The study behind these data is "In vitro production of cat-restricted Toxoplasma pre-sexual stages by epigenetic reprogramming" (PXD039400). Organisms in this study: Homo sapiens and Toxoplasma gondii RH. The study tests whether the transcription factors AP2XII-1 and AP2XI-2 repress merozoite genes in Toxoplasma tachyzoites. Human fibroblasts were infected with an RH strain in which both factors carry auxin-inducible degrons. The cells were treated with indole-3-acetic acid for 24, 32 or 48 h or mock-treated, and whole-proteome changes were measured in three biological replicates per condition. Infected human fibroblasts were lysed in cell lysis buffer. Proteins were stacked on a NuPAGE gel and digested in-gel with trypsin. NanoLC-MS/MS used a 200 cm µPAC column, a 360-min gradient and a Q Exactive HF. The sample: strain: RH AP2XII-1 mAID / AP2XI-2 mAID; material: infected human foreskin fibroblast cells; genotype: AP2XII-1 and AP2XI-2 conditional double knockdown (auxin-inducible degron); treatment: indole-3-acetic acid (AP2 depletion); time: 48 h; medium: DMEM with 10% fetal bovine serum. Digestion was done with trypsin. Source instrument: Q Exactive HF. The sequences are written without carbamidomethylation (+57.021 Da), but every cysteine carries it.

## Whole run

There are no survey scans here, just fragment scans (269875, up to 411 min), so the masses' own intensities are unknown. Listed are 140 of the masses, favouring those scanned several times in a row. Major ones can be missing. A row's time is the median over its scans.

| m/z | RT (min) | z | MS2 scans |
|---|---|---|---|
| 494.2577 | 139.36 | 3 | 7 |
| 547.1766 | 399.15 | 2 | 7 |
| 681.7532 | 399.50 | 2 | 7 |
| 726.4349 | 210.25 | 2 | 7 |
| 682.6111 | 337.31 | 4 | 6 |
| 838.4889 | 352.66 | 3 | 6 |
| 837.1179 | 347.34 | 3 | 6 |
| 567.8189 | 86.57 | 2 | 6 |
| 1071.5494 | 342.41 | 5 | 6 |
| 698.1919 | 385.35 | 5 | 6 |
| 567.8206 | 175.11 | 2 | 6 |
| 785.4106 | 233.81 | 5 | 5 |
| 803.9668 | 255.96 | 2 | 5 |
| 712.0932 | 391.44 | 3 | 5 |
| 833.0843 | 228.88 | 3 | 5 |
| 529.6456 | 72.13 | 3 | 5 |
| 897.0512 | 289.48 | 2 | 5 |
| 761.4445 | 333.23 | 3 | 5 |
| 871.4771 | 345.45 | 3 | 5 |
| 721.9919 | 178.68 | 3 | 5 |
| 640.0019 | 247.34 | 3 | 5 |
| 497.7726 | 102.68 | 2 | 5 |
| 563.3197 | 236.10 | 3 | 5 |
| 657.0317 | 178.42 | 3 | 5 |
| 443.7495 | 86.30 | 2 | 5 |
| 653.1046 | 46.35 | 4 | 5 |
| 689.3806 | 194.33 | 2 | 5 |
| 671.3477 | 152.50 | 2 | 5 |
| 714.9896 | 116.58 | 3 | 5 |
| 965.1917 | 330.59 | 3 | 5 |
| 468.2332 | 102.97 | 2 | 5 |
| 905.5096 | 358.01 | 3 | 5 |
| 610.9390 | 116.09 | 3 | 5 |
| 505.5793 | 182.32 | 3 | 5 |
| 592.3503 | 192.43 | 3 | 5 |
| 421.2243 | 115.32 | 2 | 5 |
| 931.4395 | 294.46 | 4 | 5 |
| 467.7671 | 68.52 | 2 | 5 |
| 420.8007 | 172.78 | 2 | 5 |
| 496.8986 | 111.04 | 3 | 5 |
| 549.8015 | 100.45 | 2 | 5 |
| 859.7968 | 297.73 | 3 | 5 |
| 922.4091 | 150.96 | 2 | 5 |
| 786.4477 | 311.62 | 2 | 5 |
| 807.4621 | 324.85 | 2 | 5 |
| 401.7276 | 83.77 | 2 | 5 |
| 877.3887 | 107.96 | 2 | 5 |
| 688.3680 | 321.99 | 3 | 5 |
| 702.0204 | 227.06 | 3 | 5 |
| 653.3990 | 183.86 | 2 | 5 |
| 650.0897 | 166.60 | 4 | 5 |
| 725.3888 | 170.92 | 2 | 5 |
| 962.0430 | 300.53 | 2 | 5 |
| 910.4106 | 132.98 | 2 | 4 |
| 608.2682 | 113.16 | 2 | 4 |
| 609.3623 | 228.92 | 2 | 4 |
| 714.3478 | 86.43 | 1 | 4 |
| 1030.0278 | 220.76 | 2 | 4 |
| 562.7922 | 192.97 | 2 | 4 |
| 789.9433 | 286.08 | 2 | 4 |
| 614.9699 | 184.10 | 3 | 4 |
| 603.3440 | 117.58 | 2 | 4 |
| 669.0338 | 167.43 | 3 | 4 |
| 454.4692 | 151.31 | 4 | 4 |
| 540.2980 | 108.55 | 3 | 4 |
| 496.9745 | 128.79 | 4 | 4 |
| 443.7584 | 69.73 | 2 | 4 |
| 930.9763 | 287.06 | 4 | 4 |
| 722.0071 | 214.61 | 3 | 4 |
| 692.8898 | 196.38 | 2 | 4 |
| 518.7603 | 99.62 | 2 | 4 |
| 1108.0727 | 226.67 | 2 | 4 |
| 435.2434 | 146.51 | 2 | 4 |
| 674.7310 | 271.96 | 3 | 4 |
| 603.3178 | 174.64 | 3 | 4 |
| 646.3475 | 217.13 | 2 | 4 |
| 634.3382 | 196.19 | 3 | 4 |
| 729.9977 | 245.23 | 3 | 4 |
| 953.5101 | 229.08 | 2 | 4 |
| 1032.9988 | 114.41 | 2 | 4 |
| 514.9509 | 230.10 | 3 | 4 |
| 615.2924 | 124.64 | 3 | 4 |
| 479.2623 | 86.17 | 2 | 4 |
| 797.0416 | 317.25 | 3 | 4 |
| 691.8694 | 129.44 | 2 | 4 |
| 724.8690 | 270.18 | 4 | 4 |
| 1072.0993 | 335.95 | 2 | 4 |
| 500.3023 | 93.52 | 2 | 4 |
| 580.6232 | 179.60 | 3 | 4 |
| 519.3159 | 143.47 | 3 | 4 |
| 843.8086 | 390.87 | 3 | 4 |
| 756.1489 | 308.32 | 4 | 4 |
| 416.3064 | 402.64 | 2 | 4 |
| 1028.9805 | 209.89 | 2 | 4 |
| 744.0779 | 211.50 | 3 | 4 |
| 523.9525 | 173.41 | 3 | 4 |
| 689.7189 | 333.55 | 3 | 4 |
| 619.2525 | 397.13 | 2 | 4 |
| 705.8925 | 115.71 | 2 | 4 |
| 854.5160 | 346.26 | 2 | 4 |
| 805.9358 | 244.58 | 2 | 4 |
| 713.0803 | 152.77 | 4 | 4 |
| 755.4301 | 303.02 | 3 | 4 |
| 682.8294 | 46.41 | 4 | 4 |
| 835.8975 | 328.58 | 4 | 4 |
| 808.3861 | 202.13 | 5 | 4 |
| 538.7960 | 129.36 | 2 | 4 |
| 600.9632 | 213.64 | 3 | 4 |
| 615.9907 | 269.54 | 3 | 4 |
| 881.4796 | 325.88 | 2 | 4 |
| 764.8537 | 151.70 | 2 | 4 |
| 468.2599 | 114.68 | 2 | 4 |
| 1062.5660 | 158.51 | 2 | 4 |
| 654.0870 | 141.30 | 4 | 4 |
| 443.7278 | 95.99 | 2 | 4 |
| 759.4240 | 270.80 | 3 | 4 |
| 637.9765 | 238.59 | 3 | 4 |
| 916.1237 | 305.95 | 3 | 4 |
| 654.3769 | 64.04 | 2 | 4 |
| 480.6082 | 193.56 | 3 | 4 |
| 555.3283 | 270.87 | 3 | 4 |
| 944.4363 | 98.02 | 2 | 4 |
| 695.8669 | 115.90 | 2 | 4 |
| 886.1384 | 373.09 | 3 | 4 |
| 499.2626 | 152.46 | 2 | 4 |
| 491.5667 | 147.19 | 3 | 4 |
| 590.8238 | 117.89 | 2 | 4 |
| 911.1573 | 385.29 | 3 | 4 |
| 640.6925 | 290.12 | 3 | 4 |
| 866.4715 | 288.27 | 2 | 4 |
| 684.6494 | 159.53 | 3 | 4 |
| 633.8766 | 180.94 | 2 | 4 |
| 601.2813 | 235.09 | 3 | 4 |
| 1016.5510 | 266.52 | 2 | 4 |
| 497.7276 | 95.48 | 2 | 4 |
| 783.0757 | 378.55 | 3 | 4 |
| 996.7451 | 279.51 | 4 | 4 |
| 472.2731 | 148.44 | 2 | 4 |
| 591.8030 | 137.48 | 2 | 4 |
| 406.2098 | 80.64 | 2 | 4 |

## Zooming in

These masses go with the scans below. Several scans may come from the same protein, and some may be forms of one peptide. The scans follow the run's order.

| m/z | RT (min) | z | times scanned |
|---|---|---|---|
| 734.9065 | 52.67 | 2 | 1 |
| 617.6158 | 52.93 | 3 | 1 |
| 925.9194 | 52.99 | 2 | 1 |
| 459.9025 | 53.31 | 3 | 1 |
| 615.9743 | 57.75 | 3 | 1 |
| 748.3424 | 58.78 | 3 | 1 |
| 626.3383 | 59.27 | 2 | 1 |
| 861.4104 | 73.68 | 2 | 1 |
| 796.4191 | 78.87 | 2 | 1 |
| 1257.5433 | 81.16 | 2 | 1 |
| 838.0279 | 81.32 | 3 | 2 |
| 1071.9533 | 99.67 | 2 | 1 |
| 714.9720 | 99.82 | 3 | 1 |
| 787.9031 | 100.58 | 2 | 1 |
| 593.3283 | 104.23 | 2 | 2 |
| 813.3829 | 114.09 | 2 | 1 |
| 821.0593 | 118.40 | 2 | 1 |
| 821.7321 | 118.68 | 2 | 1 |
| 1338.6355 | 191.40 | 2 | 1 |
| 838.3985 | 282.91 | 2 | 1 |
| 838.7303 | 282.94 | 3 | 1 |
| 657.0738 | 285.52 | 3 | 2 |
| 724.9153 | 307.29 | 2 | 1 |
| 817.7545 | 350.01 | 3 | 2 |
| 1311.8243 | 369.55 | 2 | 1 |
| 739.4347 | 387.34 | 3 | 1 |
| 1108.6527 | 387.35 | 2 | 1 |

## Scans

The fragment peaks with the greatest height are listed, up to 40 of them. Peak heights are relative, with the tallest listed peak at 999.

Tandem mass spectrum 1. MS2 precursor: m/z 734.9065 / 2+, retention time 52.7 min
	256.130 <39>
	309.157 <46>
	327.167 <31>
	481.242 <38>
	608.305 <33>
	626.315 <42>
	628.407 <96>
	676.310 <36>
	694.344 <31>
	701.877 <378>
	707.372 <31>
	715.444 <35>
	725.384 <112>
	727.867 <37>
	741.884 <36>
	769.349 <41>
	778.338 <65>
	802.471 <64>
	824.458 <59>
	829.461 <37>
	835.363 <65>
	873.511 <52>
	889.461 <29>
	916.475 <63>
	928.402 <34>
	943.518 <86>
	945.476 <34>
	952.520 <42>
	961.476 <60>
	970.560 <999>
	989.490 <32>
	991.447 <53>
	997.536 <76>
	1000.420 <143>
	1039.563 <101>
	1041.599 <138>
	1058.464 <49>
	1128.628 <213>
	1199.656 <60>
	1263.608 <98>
Best candidate: ATPASAPASSPSVVVK
Estimated probability: 0.99
Competing matches: none in contention
Source protein: Putative MYND finger protein (BN1205_084710, B6KKY8, Toxoplasma gondii)
Annotated peaks:
* 970.560 = y10
* 1128.628 = y12
* 1041.599 = y11
* 628.407 = y6
* 802.471 = y8
* 1199.656 = y13
* 873.511 = y9
* 256.130 = PAS internal
* 481.242 = b6-H2O
* 715.444 = y7
* 327.167 = PASA internal

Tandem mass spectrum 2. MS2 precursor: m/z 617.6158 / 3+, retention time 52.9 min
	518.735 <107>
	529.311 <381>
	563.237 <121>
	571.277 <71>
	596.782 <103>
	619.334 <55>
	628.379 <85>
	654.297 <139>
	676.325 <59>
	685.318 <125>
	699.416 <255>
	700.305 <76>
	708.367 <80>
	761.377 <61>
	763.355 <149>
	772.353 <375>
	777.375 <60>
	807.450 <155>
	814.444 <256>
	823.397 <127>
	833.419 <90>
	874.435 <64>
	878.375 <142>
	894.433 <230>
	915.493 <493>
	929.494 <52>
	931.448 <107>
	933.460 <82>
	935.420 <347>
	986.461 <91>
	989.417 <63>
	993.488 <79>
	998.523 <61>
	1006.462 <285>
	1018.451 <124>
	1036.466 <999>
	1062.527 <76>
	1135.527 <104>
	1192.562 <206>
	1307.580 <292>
Best candidate: LNCGVDGVTYSNHCVR
Estimated probability: 0.99
Competing matches: none in contention
Source protein: Protease inhibitor PI2 (BN1205_039940, A0A0F7UUF1, Toxoplasma gondii)
Annotated peaks:
* 1036.466 = y8
* 772.353 = y6
* 935.420 = y7
* 1307.580 = y11
* 1192.562 = y10
* 654.297 = y11^2
* 685.318 = y5
* 1018.451 = y8-H2O
* 518.735 = y8^2
* 1135.527 = y9
* 596.782 = y10^2
* 700.305 = b13-H2O^2
* 571.277 = y4

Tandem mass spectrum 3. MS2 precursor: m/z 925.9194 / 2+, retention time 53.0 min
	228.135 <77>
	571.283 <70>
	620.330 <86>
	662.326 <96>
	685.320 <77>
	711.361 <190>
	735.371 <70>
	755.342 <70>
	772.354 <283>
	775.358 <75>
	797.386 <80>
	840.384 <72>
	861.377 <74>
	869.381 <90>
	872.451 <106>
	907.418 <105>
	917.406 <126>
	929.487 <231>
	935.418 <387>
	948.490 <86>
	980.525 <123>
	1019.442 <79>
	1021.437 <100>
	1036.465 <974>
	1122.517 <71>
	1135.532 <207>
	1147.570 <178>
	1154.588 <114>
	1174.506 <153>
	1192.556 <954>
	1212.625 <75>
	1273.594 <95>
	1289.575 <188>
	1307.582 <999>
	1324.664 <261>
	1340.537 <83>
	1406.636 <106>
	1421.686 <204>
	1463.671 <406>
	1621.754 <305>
The same neutral mass as scan 2, at another charge and at about the same time. The peaks in common include scan 2's y4, y5, y6, y7, y8, y9, y10 and y11.
Best candidate: LNCGVDGVTYSNHCVR
Estimated probability: 0.99
Competing matches: none in contention
Source protein: Protease inhibitor PI2 (BN1205_039940, A0A0F7UUF1, Toxoplasma gondii)
Annotated peaks:
* 1307.582 = y11
* 1036.465 = y8
* 1192.556 = y10
* 1463.671 = y13
* 935.418 = y7
* 772.354 = y6
* 1135.532 = y9
* 1289.575 = y11-H2O
* 917.406 = precursor-NH3^2
* 869.381 = y15^2
* 1019.442 = y8-NH3
* 685.320 = y5
* 228.135 = b2
* 571.283 = y4

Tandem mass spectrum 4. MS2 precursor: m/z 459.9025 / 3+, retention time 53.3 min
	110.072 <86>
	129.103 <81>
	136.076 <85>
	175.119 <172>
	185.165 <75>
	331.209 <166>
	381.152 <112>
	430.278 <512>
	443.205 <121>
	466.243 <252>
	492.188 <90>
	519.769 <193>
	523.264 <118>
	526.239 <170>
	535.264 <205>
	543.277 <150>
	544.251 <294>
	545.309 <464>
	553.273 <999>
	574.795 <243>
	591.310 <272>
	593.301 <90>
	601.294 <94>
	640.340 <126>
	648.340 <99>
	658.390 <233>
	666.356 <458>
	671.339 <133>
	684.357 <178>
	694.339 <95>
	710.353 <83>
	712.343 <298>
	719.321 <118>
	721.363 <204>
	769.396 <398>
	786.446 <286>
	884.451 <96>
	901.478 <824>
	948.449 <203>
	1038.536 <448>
Best candidate: FSHATPALSYQR
Estimated probability: 0.99
Competing matches: none in contention
Source protein: Oxidation resistance protein 1 (TGVEG_209450, A0A125YUY2, Toxoplasma gondii)
Annotated peaks:
* 553.273 = y4
* 666.356 = y5
* 712.343 = b7
* 544.251 = b5
* 466.243 = y3
* 535.264 = y4-H2O
* 175.119 = y1
* 526.239 = b5-H2O
* 443.205 = b4
* 694.339 = b7-H2O
* 110.072 = imm(H)
* 136.076 = imm(Y)
Likely interfering peptide: IVQHDQIDVGVR (3+, m/z 460.25): y3 331.209, y4 430.278, y5 545.309, y6 658.390, b6 721.363, y7 786.446, y8 901.478, y9 1038.536

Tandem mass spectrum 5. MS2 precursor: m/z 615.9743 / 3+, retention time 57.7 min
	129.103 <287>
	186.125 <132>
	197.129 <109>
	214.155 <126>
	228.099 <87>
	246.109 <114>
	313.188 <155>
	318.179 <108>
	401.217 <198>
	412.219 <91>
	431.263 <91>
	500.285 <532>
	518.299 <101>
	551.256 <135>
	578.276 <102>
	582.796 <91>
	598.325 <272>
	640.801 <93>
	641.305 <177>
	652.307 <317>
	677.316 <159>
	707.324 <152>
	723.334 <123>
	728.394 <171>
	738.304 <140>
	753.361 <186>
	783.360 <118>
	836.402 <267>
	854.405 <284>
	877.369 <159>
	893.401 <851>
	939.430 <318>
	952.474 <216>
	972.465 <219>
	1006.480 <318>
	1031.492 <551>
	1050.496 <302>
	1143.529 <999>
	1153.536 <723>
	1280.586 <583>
Best candidate: QLPVQHGDNEIDVPER
Estimated probability: 0.90
Competing matches: none in contention
Source protein: Protease inhibitor PI2 (BN1205_039940, A0A0F7UUF1, Toxoplasma gondii)
Annotated peaks:
* 1143.529 = y10
* 1280.586 = y11
* 500.285 = y4
* 836.402 = b15^2
* 972.465 = b9-NH3
* 401.217 = y3
* 728.394 = y6
* 551.256 = b10-NH3^2
* 214.155 = a2
* 640.801 = y11^2
Likely interfering peptide: NVEDDQHIWESSADAK (3+, m/z 615.28): y6 578.276, y7 707.324, y8 893.401, y9 1006.480

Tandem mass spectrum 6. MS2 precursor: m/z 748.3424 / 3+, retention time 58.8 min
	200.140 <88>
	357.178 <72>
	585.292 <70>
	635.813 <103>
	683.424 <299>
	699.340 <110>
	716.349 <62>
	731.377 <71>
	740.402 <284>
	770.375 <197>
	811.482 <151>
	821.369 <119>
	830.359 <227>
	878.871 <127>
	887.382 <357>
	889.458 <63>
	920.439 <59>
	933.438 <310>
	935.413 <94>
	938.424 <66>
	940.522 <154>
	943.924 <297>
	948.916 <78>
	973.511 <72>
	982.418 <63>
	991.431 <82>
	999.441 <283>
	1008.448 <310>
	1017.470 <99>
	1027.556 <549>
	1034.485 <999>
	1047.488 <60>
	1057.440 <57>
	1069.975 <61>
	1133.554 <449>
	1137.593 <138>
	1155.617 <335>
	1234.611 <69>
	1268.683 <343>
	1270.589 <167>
Best candidate: NLELNCGGDHVTYANHCIR
Estimated probability: 0.99
Competing matches: none in contention
Source protein: Protease inhibitor PI2 (BN1205_039940, A0A0F7UUF1, Toxoplasma gondii)
Annotated peaks:
* 1034.485 = y8
* 1133.554 = y9
* 887.382 = y15^2
* 933.438 = y7
* 1008.448 = y17^2
* 943.924 = y16^2
* 999.441 = y17-H2O^2
* 830.359 = y14^2
* 770.375 = y6
* 878.871 = y15-NH3^2
* 699.340 = y5
* 635.813 = y10^2
* 1017.470 = y8-NH3
* 935.413 = y16-NH3^2
* 200.140 = a2
* 357.178 = b3
* 585.292 = y4

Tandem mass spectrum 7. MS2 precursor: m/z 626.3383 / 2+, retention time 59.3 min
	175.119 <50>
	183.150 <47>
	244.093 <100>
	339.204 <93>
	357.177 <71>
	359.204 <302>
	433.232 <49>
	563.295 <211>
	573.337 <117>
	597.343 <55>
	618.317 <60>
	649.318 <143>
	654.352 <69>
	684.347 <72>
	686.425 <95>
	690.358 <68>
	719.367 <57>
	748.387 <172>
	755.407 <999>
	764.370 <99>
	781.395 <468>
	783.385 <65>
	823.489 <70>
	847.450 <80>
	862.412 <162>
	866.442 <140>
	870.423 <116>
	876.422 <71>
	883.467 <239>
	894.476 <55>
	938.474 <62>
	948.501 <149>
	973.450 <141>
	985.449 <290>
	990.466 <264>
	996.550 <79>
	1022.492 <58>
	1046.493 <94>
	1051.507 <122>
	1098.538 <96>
Best candidate: ASPIQPALDPSR
Estimated probability: 0.90
Competing matches: none in contention
Source protein: Sphingosine 1-phosphate receptor 3 (S1PR3, Q99500, Homo sapiens)
Annotated peaks:
* 755.407 = y7
* 359.204 = y3
* 883.467 = y8
* 866.442 = y8-NH3
* 339.204 = PIQ internal
* 996.550 = y9
* 175.119 = y1
* 433.232 = y8-H2O^2

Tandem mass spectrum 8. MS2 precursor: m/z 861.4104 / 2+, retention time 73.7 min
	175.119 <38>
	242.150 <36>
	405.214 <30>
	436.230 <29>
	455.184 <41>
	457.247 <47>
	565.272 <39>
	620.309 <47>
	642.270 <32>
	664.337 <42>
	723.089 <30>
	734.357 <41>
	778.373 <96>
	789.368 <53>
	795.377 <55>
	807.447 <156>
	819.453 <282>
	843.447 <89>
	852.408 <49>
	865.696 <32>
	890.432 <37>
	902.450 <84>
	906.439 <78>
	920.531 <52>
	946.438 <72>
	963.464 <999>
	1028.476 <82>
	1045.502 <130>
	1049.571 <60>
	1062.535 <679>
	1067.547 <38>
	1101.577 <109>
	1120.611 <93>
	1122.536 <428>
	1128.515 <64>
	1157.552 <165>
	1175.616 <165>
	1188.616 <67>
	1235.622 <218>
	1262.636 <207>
Best candidate: TADGDSLVGQNVEFNR
Estimated probability: 0.99
Competing matches: none in contention
Source protein: Uncharacterized protein (BN1205_018630, B9Q6A1, Toxoplasma gondii)
Annotated peaks:
* 963.464 = y8
* 1062.535 = y9
* 1262.636 = y11
* 1175.616 = y10
* 1157.552 = b12
* 1045.502 = y9-NH3
* 778.373 = y6
* 906.439 = y7
* 946.438 = y8-NH3
* 852.408 = precursor-H2O^2
* 664.337 = y5
* 565.272 = y4
* 175.119 = y1
* 642.270 = b7-H2O
* 436.230 = y3

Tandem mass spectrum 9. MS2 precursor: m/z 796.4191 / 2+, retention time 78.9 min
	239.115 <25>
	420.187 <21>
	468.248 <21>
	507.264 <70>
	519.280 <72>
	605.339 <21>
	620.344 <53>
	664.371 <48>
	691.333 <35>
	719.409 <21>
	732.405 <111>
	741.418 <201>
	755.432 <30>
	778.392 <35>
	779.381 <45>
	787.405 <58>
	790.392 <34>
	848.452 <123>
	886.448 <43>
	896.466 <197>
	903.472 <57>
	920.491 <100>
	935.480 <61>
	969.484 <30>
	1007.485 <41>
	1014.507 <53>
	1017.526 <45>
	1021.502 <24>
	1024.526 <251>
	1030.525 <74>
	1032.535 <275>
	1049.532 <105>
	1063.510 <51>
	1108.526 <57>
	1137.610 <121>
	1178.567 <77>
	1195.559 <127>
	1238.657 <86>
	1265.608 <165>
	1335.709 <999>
Best candidate: QQPTLQYQVYAPR
Estimated probability: 0.99
Competing matches: none in contention
Source protein: Oxidation resistance protein 1 (TGVEG_209450, A0A125YUY2, Toxoplasma gondii)
Annotated peaks:
* 1335.709 = y11
* 1024.526 = y8
* 896.466 = y7
* 1137.610 = y9
* 1238.657 = y10
* 787.405 = precursor-H2O^2
* 969.484 = b8-H2O
* 239.115 = b2-H2O
* 605.339 = y5
* 420.187 = QYQ internal

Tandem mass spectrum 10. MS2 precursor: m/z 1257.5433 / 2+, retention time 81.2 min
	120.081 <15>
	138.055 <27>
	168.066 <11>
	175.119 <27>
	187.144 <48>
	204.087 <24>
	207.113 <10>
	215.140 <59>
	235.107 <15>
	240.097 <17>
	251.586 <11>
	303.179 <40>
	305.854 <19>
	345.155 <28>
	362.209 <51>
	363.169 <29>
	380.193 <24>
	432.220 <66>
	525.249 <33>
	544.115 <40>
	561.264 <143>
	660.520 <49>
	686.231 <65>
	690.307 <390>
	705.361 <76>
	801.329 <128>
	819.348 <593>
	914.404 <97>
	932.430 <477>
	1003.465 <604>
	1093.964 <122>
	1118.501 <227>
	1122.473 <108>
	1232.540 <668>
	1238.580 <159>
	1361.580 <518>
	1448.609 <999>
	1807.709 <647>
Best candidate: TLFSQQDDESENDALEEEEQR selected as M+2
Estimated probability: 0.99
Competing matches: none in contention
Source protein: Protease inhibitor PI2 (BN1205_039940, A0A0F7UUF1, Toxoplasma gondii)
Annotated peaks:
* 1448.609 = y12
* 1232.540 = y10
* 1807.709 = y15
* 1003.465 = y8
* 819.348 = y6
* 1361.580 = y11
* 932.430 = y7
* 690.307 = y5
* 1118.501 = y9
* 561.264 = y4
* 801.329 = y6-H2O
* 705.361 = b6
* 432.220 = y3
* 215.140 = b2
* 362.209 = b3
* 187.144 = a2
* 303.179 = y2
* 363.169 = FSQ internal
* 345.155 = FSQ-H2O internal
* 175.119 = y1
* 235.107 = FS internal
* 120.081 = imm(F)
* 207.113 = FS-CO internal

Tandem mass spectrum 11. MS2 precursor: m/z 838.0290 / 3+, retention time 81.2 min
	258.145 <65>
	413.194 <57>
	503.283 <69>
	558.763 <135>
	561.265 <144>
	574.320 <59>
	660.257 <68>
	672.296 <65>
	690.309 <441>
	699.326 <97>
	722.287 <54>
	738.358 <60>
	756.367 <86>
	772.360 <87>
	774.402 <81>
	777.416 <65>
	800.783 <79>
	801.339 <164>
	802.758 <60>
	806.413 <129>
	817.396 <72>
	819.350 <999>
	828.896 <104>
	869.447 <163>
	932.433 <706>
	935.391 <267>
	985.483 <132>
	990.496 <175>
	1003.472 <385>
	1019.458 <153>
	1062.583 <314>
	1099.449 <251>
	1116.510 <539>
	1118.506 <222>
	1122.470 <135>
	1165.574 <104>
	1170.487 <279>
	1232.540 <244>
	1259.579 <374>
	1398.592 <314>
Best candidate: TLFSQQDDESENDALEEEEQR
Estimated probability: 0.90
Competing matches: none in contention
Source protein: Protease inhibitor PI2 (BN1205_039940, A0A0F7UUF1, Toxoplasma gondii)
Annotated peaks:
* 819.350 = y6
* 932.433 = y7
* 690.309 = y5
* 1003.472 = y8
* 1232.540 = y10
* 1118.506 = y9
* 801.339 = y6-H2O
* 561.265 = y4
* 672.296 = y5-H2O

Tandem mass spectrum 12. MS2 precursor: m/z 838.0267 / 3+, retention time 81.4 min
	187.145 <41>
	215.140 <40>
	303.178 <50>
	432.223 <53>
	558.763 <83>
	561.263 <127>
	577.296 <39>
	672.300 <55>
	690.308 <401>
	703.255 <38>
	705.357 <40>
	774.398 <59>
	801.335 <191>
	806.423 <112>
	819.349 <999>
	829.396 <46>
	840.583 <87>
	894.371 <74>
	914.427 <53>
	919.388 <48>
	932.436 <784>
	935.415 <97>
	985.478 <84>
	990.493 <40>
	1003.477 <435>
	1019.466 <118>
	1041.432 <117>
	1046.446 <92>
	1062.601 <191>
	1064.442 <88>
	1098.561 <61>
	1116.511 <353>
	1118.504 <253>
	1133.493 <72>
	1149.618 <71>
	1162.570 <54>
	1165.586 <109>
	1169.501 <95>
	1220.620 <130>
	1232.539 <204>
The same precursor as scan 11 and at about the same time. Shared peaks include scan 11's y4, y5, y6, y7, y8, y9 and y10.
Best candidate: TLFSQQDDESENDALEEEEQR
Estimated probability: 0.99
Competing matches: none in contention
Source protein: Protease inhibitor PI2 (BN1205_039940, A0A0F7UUF1, Toxoplasma gondii)
Annotated peaks:
* 819.349 = y6
* 932.436 = y7
* 1003.477 = y8
* 690.308 = y5
* 1118.504 = y9
* 1232.539 = y10
* 801.335 = y6-H2O
* 561.263 = y4
* 935.415 = b8
* 1046.446 = b9-H2O
* 1064.442 = b9
* 672.300 = y5-H2O
* 914.427 = y7-H2O
* 432.223 = y3
* 303.178 = y2
* 187.145 = a2
* 215.140 = b2
* 705.357 = b6
* 577.296 = b5

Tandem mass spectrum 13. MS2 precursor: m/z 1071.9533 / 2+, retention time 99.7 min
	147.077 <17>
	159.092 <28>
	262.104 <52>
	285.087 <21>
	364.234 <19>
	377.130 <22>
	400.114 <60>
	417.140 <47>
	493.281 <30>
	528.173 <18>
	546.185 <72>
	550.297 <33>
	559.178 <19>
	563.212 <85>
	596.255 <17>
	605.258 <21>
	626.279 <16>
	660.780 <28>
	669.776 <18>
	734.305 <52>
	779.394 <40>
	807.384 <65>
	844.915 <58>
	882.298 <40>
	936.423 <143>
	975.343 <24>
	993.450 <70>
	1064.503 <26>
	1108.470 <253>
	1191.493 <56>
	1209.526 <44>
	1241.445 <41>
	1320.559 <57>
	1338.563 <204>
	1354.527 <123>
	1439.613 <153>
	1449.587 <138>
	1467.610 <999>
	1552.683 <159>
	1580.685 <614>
Best candidate: LLHEGPCEGDTEEIWDDQ
Estimated probability: 0.99
Competing matches: none in contention
Source protein: Protease inhibitor PI2 (BN1205_039940, A0A0F7UUF1, Toxoplasma gondii)
Annotated peaks:
* 1467.610 = b13
* 1580.685 = b14
* 1108.470 = b10
* 1338.563 = b12
* 1439.613 = a13
* 936.423 = b8
* 1449.587 = b13-H2O
* 563.212 = y4
* 546.185 = y4-NH3
* 993.450 = b9
* 807.384 = b7
* 1320.559 = b12-H2O
* 1191.493 = b11-H2O
* 262.104 = y2
* 734.305 = b13^2
* 417.140 = WDD internal
* 1209.526 = b11
* 550.297 = b5
* 493.281 = b4
* 660.780 = b12-H2O^2
* 159.092 = imm(W)
* 377.130 = y3
* 605.258 = b11^2
* 364.234 = b3
* 559.178 = PCEGD internal
* 669.776 = b12^2
* 596.255 = b11-H2O^2
* 147.077 = y1

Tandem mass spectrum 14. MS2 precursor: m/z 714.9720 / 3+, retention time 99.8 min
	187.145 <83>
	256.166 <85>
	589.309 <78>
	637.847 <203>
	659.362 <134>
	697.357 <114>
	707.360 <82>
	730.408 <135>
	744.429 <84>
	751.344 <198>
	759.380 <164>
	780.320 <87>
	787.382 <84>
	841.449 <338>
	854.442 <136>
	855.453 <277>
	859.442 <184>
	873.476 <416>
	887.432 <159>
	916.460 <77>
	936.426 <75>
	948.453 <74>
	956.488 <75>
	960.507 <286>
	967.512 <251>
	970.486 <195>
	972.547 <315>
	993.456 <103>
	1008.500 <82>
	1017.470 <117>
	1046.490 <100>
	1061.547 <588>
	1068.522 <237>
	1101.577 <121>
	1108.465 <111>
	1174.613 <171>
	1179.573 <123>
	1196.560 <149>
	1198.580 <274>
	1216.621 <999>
The same neutral mass as scan 13, in a different charge state and at about the same time. The peaks in common include scan 13's b8, b9 and b10.
Best candidate: LLHEGPCEGDTEEIWDDQ
Estimated probability: 0.60
Competing matches: none in contention
Source protein: Protease inhibitor PI2 (BN1205_039940, A0A0F7UUF1, Toxoplasma gondii), if the peptide is right
Annotated peaks:
* 1108.465 = b10
* 993.456 = b9
* 936.426 = b8

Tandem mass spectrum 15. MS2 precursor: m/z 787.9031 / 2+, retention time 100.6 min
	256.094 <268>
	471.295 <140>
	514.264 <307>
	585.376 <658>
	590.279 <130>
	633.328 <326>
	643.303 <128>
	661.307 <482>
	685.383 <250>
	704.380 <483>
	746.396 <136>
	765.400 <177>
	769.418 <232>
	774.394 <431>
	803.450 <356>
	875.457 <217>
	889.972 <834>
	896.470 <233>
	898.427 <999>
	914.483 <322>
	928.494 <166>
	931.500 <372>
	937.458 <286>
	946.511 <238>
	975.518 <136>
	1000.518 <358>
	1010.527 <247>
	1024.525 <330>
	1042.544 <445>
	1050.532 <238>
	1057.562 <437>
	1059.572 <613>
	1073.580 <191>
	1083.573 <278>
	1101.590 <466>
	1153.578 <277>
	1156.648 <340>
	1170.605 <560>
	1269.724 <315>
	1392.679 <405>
Best candidate: DSAIQQQVANLQMK selected as M+1
Estimated probability: 0.85
Competing matches: none in contention
Source protein: Cytoplasmic dynein 1 heavy chain 1 (DYNC1H1, Q14204, Homo sapiens)
Annotated peaks:
* 1059.572 = y9
* 1170.605 = y10-NH3
* 704.380 = y6
* 1042.544 = y9-NH3
* 931.500 = y8
* 803.450 = y7
* 633.328 = y5
* 914.483 = y8-NH3
* 256.094 = b3-H2O
* 643.303 = b6
Likely interfering peptide: ALSDHHIYLEGTLLKPNM(ox)VTPGHACTQK (4+, m/z 787.65): b6 661.307, b7 774.394, y8 898.427, b8 937.458, b9 1050.532

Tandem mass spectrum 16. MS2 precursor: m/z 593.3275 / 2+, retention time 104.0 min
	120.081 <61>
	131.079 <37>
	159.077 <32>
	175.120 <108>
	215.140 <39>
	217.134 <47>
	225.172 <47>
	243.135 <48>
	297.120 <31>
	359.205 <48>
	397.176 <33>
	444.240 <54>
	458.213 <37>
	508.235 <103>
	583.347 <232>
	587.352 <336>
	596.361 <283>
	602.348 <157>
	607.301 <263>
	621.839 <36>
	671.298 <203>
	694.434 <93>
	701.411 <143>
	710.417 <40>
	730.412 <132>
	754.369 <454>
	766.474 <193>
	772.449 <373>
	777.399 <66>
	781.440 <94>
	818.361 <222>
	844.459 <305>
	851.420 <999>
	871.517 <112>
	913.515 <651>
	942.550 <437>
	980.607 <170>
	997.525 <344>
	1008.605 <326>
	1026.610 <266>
Best candidate: QDAVAVIWQR
Estimated probability: 0.90
Competing matches: none in contention
Source protein: Putative MYND finger protein (BN1205_084710, B6KKY8, Toxoplasma gondii)
Annotated peaks:
* 942.550 = y8
* 772.449 = y6
* 602.348 = y4
* 701.411 = y5
* 871.517 = y7
* 175.120 = y1
* 397.176 = b4-NH3
* 297.120 = b3-H2O

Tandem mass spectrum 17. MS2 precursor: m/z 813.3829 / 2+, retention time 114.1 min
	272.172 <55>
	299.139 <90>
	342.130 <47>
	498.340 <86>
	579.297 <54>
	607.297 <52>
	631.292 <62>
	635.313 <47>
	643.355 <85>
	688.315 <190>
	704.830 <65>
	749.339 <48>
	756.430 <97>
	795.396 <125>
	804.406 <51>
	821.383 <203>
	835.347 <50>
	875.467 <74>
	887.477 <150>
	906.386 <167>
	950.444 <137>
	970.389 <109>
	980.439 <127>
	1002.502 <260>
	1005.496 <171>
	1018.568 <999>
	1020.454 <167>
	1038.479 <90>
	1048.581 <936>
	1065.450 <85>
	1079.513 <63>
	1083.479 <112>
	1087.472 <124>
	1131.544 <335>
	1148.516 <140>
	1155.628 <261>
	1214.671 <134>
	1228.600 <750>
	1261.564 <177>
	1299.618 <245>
Best candidate: YYAPEDMLQTAAPR
Estimated probability: 0.90
Competing matches: none in contention
Source protein: At4g15545-like C-terminal domain-containing protein (BN1205_080920, B9Q1E6, Toxoplasma gondii)
Annotated peaks:
* 1228.600 = y11
* 1131.544 = y10
* 1002.502 = y9
* 1299.618 = y12
* 887.477 = y8
* 756.430 = y7
* 299.139 = a2
* 643.355 = y6
* 272.172 = y2
* 342.130 = PED internal

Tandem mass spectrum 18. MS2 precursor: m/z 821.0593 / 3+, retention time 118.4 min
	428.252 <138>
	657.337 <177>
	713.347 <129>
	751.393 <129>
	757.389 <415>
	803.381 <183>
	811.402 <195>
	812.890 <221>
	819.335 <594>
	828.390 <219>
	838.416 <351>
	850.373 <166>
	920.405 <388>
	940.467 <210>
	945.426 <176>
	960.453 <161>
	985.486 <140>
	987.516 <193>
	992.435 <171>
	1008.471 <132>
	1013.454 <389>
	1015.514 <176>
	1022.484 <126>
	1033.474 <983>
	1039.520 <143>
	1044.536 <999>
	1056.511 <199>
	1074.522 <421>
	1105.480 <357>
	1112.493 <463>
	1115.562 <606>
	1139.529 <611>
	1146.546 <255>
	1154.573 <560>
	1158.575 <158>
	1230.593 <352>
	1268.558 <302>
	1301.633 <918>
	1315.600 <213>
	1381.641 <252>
Best candidate: IEDLKDCACPLILTPNCGTDR
Estimated probability: 0.90
Competing matches: none in contention
Source protein: Protease inhibitor PI2 (BN1205_039940, A0A0F7UUF1, Toxoplasma gondii)
Annotated peaks:
* 1033.474 = y9
* 819.335 = y7
* 920.405 = y8
* 1105.480 = b9
* 1146.546 = y10
* 1315.600 = b11
* 945.426 = b8

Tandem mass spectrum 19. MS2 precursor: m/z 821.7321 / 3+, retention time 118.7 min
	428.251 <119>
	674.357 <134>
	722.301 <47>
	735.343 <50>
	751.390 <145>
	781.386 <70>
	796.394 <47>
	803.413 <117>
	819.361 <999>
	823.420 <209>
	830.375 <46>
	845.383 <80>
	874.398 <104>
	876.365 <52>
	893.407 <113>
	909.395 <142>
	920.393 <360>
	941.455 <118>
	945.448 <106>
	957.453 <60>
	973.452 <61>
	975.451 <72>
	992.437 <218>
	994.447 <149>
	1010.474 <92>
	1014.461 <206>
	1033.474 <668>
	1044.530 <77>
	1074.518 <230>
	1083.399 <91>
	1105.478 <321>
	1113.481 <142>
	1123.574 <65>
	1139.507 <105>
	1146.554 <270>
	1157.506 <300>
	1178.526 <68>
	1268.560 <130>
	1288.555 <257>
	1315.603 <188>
Best candidate: IEDLKDCACPLILTPNCGTDR selected as M+2
Estimated probability: 0.90
Competing matches: none in contention
Source protein: Protease inhibitor PI2 (BN1205_039940, A0A0F7UUF1, Toxoplasma gondii)
Annotated peaks:
* 1033.474 = y9
* 920.393 = y8
* 1105.478 = b9
* 1146.554 = y10
* 1315.603 = b11
* 945.448 = b8
* 874.398 = b7
* 722.301 = y6

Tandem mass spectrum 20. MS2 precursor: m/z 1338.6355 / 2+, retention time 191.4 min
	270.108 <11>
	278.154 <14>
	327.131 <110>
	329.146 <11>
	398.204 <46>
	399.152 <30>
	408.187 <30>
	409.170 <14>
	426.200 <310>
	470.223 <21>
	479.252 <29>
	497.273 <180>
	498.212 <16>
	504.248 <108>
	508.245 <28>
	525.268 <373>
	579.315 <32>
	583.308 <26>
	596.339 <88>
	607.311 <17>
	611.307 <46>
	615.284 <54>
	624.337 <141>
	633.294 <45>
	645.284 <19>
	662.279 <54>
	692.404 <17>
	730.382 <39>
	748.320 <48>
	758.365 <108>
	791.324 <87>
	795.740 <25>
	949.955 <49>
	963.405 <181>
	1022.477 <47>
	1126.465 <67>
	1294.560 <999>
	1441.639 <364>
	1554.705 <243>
Best candidate: none found
Seems to contain ions of: VPNDVVPGDEVLFPAYSQDEPEMK (2+, m/z 1338.14): y2 278.154, b4 426.200, y4 504.248, b5 525.268, b6 624.337, y5 633.294, y6 748.320, y8 963.405, b10 1022.477, y9 1126.465, y11 1294.560, y12 1441.639, y13 1554.705

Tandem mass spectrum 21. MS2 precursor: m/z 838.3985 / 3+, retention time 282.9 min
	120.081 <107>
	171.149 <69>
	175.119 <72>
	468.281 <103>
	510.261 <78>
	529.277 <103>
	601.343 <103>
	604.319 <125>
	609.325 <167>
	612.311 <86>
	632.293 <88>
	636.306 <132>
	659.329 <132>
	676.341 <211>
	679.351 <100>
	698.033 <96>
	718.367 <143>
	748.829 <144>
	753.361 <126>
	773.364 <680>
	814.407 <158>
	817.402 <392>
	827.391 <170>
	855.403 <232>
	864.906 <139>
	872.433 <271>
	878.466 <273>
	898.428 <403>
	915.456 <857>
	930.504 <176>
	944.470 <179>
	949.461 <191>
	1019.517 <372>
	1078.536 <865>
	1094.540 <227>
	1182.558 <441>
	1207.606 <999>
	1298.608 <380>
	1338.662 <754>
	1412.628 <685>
Best candidate: VVEANCLALMDDYFVNHFEAR
Estimated probability: 0.90
Competing matches: none in contention
Source protein: Putative MYND finger protein (BN1205_084710, B6KKY8, Toxoplasma gondii)
Annotated peaks:
* 1412.628 = y11
* 773.364 = y6
* 1182.558 = y9
* 1019.517 = y8
* 872.433 = y7
* 855.403 = y7-NH3
* 659.329 = y5
* 120.081 = imm(F)
* 510.261 = y8^2
* 175.119 = y1
* 171.149 = a2

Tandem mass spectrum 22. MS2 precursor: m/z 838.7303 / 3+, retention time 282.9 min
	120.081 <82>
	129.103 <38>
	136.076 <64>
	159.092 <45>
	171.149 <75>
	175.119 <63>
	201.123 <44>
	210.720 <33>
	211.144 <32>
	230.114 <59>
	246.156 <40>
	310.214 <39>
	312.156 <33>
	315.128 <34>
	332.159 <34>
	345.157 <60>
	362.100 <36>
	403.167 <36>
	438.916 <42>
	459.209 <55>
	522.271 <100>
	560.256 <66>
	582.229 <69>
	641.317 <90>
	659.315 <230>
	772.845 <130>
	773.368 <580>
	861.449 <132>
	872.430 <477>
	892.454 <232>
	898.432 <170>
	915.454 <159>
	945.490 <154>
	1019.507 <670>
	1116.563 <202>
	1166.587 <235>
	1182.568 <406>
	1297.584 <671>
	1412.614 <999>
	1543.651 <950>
Best candidate: VVEANCLALMDDYFVNHFEAR selected as M+1
Estimated probability: 0.98
Competing matches: none in contention
Source protein: Putative MYND finger protein (BN1205_084710, B6KKY8, Toxoplasma gondii)
Annotated peaks:
* 1412.614 = y11
* 1543.651 = y12
* 1297.584 = y10
* 1019.507 = y8
* 773.368 = y6
* 872.430 = y7
* 1182.568 = y9
* 659.315 = y5
* 522.271 = y4
* 641.317 = y5-H2O
* 120.081 = imm(F)
* 171.149 = a2
* 136.076 = imm(Y)
* 175.119 = y1
* 345.157 = CLA internal
* 246.156 = y2
* 362.100 = MDD internal
* 315.128 = EAN internal

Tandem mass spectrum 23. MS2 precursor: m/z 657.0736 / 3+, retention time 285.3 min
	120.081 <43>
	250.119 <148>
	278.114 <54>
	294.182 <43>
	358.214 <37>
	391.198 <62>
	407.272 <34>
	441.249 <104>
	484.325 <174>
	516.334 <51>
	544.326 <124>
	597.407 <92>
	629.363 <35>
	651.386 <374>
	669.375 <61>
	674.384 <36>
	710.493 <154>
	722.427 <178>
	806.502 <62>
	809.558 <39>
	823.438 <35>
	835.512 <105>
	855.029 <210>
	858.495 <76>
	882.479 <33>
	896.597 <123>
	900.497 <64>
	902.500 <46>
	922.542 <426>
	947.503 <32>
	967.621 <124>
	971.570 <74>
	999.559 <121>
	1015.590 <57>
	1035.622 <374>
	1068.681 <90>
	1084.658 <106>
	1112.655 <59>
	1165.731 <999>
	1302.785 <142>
Best candidate: IFPPVLHPTASVLLPVLR
Estimated probability: 0.99
Competing matches: none in contention
Source protein: Oxidation resistance protein 1 (TGVEG_209450, A0A125YUY2, Toxoplasma gondii)
Annotated peaks:
* 1165.731 = y11
* 651.386 = precursor-NH3^3
* 855.029 = y16^2
* 484.325 = y4
* 710.493 = y6
* 1302.785 = y12
* 967.621 = y9
* 544.326 = PPVLH internal
* 896.597 = y8
* 597.407 = y5
* 1068.681 = y10
* 806.502 = y15^2
* 120.081 = imm(F)
* 809.558 = y7
* 358.214 = b3
Likely interfering peptide: NYLSLAPLFFK (2+, m/z 656.87): b2 278.114, y2 294.182, b3 391.198, y3 441.249, y6 722.427, y7 835.512, y8 922.542, y9 1035.622

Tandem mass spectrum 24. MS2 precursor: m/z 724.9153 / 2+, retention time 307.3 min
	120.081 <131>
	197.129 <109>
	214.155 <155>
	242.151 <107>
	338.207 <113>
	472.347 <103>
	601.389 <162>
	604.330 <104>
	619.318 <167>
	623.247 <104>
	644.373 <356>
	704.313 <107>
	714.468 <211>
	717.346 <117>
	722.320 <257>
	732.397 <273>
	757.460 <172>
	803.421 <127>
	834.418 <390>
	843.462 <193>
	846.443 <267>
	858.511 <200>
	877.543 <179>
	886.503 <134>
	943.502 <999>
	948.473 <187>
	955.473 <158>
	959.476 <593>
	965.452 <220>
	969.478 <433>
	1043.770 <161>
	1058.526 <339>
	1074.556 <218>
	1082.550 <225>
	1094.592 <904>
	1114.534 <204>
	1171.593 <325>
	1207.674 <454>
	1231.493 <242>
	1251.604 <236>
Best candidate: QLLGCYLEVLLK
Estimated probability: 0.99
Competing matches: none in contention
Source protein: Putative MYND finger protein (BN1205_084710, B6KKY8, Toxoplasma gondii)
Annotated peaks:
* 1094.592 = y9
* 959.476 = b8-H2O
* 1207.674 = y10
* 1058.526 = b9-H2O
* 714.468 = y6
* 877.543 = y7
* 601.389 = y5
* 214.155 = a2
* 717.346 = b6-H2O
* 338.207 = b3-NH3
* 242.151 = b2
* 604.330 = y10^2
* 472.347 = y4

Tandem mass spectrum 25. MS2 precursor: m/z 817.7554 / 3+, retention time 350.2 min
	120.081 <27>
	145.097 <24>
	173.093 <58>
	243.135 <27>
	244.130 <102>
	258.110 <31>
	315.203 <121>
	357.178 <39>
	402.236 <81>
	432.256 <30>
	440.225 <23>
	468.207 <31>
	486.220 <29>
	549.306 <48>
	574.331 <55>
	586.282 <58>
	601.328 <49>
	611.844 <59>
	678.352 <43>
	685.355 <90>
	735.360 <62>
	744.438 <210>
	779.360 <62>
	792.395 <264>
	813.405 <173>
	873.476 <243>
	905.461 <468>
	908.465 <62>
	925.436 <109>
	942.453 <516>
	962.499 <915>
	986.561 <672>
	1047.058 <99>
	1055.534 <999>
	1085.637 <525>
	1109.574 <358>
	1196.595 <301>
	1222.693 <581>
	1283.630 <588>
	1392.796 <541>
Best candidate: LSQQEVQELLSSFGLNEFSPAK
Estimated probability: 0.99
Competing matches: none in contention
Source protein: Oxidation resistance protein 1 (TGVEG_209450, A0A125YUY2, Toxoplasma gondii)
Annotated peaks:
* 1055.534 = b9
* 962.499 = y9
* 1283.630 = y12
* 942.453 = b8
* 905.461 = y8
* 1109.574 = y10
* 1196.595 = y11
* 792.395 = y7
* 813.405 = b7
* 315.203 = y3
* 925.436 = b8-NH3
* 685.355 = b6
* 402.236 = y4
* 586.282 = b5
* 549.306 = y5
* 678.352 = y6
* 357.178 = QEV internal
* 258.110 = QE internal
* 486.220 = EVQE internal
* 243.135 = EL internal
* 120.081 = imm(F)

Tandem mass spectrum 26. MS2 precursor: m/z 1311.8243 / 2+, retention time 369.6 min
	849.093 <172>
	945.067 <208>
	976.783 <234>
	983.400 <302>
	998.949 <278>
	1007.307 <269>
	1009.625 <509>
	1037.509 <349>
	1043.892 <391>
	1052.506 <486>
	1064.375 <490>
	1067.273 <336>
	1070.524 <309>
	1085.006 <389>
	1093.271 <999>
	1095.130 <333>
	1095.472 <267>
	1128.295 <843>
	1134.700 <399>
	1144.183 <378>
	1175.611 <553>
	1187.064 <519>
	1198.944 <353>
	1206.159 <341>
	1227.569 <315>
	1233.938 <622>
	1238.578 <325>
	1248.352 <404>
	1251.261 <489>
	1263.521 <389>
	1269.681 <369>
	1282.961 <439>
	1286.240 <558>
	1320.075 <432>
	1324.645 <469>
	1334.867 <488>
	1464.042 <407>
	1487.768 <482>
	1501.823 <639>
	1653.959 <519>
Best candidate: unknown

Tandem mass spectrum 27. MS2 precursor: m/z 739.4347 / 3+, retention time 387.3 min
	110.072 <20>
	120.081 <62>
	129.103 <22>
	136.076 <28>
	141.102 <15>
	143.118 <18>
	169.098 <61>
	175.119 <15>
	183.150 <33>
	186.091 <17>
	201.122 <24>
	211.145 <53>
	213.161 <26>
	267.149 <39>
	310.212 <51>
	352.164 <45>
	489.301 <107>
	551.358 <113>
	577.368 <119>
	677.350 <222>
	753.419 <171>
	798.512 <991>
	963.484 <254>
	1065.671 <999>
Best candidate: GINALGFFFLAPAVPLVLQTK
Estimated probability: 0.60
Competing matches: none in contention
Source protein: Putative MYND finger protein (BN1205_084710, B6KKY8, Toxoplasma gondii), if the peptide is right
Annotated peaks:
* 1065.671 = y10
* 798.512 = y7
* 577.368 = PAVPLV internal
* 551.358 = PLVLQ internal
* 489.301 = y4
* 120.081 = imm(F)
* 169.098 = AP internal
* 211.145 = PL internal
* 310.212 = VPL internal
* 352.164 = GFF internal
* 267.149 = b3-H2O
* 183.150 = PL-CO internal
* 213.161 = LV internal
* 129.103 = y1-H2O
* 143.118 = a2
* 141.102 = AP-CO internal

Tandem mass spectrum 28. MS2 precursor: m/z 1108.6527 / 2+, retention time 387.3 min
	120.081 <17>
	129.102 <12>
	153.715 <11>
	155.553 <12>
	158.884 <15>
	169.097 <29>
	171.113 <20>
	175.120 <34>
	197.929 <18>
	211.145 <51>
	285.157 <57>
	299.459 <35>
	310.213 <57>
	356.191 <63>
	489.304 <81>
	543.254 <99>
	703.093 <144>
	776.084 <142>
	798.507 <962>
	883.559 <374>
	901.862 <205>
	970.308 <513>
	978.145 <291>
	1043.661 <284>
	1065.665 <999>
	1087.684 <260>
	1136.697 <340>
Best candidate: GINALGFFFLAPAVPLVLQTK
Estimated probability: 0.90
Competing matches: none in contention
Source protein: Putative MYND finger protein (BN1205_084710, B6KKY8, Toxoplasma gondii)
Annotated peaks:
* 1065.665 = y10
* 798.507 = y7
* 1136.697 = y11
* 489.304 = y4
* 356.191 = b4
* 310.213 = VPL internal
* 285.157 = b3
* 211.145 = PL internal
* 169.097 = AP internal
* 171.113 = b2
* 120.081 = imm(F)
* 129.102 = y1-H2O

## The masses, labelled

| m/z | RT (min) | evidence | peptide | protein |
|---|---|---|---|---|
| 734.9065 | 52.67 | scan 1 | ATPASAPASSPSVVVK | Putative MYND finger protein (B6KKY8) |
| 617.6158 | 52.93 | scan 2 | LNCGVDGVTYSNHCVR | Protease inhibitor PI2 (A0A0F7UUF1) |
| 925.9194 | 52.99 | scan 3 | LNCGVDGVTYSNHCVR | Protease inhibitor PI2 (A0A0F7UUF1) |
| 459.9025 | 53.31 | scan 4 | FSHATPALSYQR | Oxidation resistance protein 1 (A0A125YUY2) |
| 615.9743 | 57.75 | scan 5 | QLPVQHGDNEIDVPER | Protease inhibitor PI2 (A0A0F7UUF1) |
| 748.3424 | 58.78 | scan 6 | NLELNCGGDHVTYANHCIR | Protease inhibitor PI2 (A0A0F7UUF1) |
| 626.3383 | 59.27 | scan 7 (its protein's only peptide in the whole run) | ASPIQPALDPSR | S1PR3 (rests on one peptide) |
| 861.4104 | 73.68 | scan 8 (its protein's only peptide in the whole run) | TADGDSLVGQNVEFNR | Uncharacterized protein (B9Q6A1) (rests on one peptide) |
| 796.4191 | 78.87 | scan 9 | QQPTLQYQVYAPR | Oxidation resistance protein 1 (A0A125YUY2) |
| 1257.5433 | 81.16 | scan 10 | TLFSQQDDESENDALEEEEQR selected as M+2 | Protease inhibitor PI2 (A0A0F7UUF1) |
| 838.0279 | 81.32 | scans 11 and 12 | TLFSQQDDESENDALEEEEQR | Protease inhibitor PI2 (A0A0F7UUF1) |
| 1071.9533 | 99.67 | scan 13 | LLHEGPCEGDTEEIWDDQ | Protease inhibitor PI2 (A0A0F7UUF1) |
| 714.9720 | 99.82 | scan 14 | LLHEGPCEGDTEEIWDDQ (uncertain) | Protease inhibitor PI2 (A0A0F7UUF1), if the peptide is right |
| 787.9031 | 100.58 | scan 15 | DSAIQQQVANLQMK selected as M+1 | DYNC1H1 |
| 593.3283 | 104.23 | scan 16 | QDAVAVIWQR | Putative MYND finger protein (B6KKY8) |
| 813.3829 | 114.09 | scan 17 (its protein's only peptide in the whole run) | YYAPEDMLQTAAPR | At4g15545-like C-terminal domain-containing protein (B9Q1E6) (rests on one peptide) |
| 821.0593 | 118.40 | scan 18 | IEDLKDCACPLILTPNCGTDR | Protease inhibitor PI2 (A0A0F7UUF1) |
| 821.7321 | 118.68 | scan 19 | IEDLKDCACPLILTPNCGTDR selected as M+2 | Protease inhibitor PI2 (A0A0F7UUF1) |
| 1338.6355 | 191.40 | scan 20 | not assigned | - |
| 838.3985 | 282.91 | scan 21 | VVEANCLALMDDYFVNHFEAR | Putative MYND finger protein (B6KKY8) |
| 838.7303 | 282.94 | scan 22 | VVEANCLALMDDYFVNHFEAR selected as M+1 | Putative MYND finger protein (B6KKY8) |
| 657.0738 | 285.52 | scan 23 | IFPPVLHPTASVLLPVLR | Oxidation resistance protein 1 (A0A125YUY2) |
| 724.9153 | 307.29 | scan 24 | QLLGCYLEVLLK | Putative MYND finger protein (B6KKY8) |
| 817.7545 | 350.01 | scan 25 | LSQQEVQELLSSFGLNEFSPAK | Oxidation resistance protein 1 (A0A125YUY2) |
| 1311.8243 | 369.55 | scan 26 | not assigned | - |
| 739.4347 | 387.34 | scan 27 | GINALGFFFLAPAVPLVLQTK (uncertain) | Putative MYND finger protein (B6KKY8), if the peptide is right |
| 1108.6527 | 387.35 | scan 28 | GINALGFFFLAPAVPLVLQTK | Putative MYND finger protein (B6KKY8) |

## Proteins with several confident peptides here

- Scans 1, 16, 21, 22, 24 and 28: 5 peptides of Putative MYND finger protein (BN1205_084710, B6KKY8, Toxoplasma gondii). These scans cover residues 266-286, 306-321, 498-518, 536-547 and 778-787 of its 1059 residues. Scan 27 may belong here too.
- Scans 2, 3, 5, 6, 10, 11, 12, 13, 18 and 19: 6 peptides of Protease inhibitor PI2 (BN1205_039940, A0A0F7UUF1, Toxoplasma gondii). These scans cover residues 35-53, 122-137, 157-177, 248-263, 265-285 and 301-318 of its 318 residues. Scan 14 may belong here too.
- Scans 4, 9, 23 and 25: 4 peptides of Oxidation resistance protein 1 (TGVEG_209450, A0A125YUY2, Toxoplasma gondii). These scans cover residues 8-41, 52-69 and 524-536 of its 882 residues.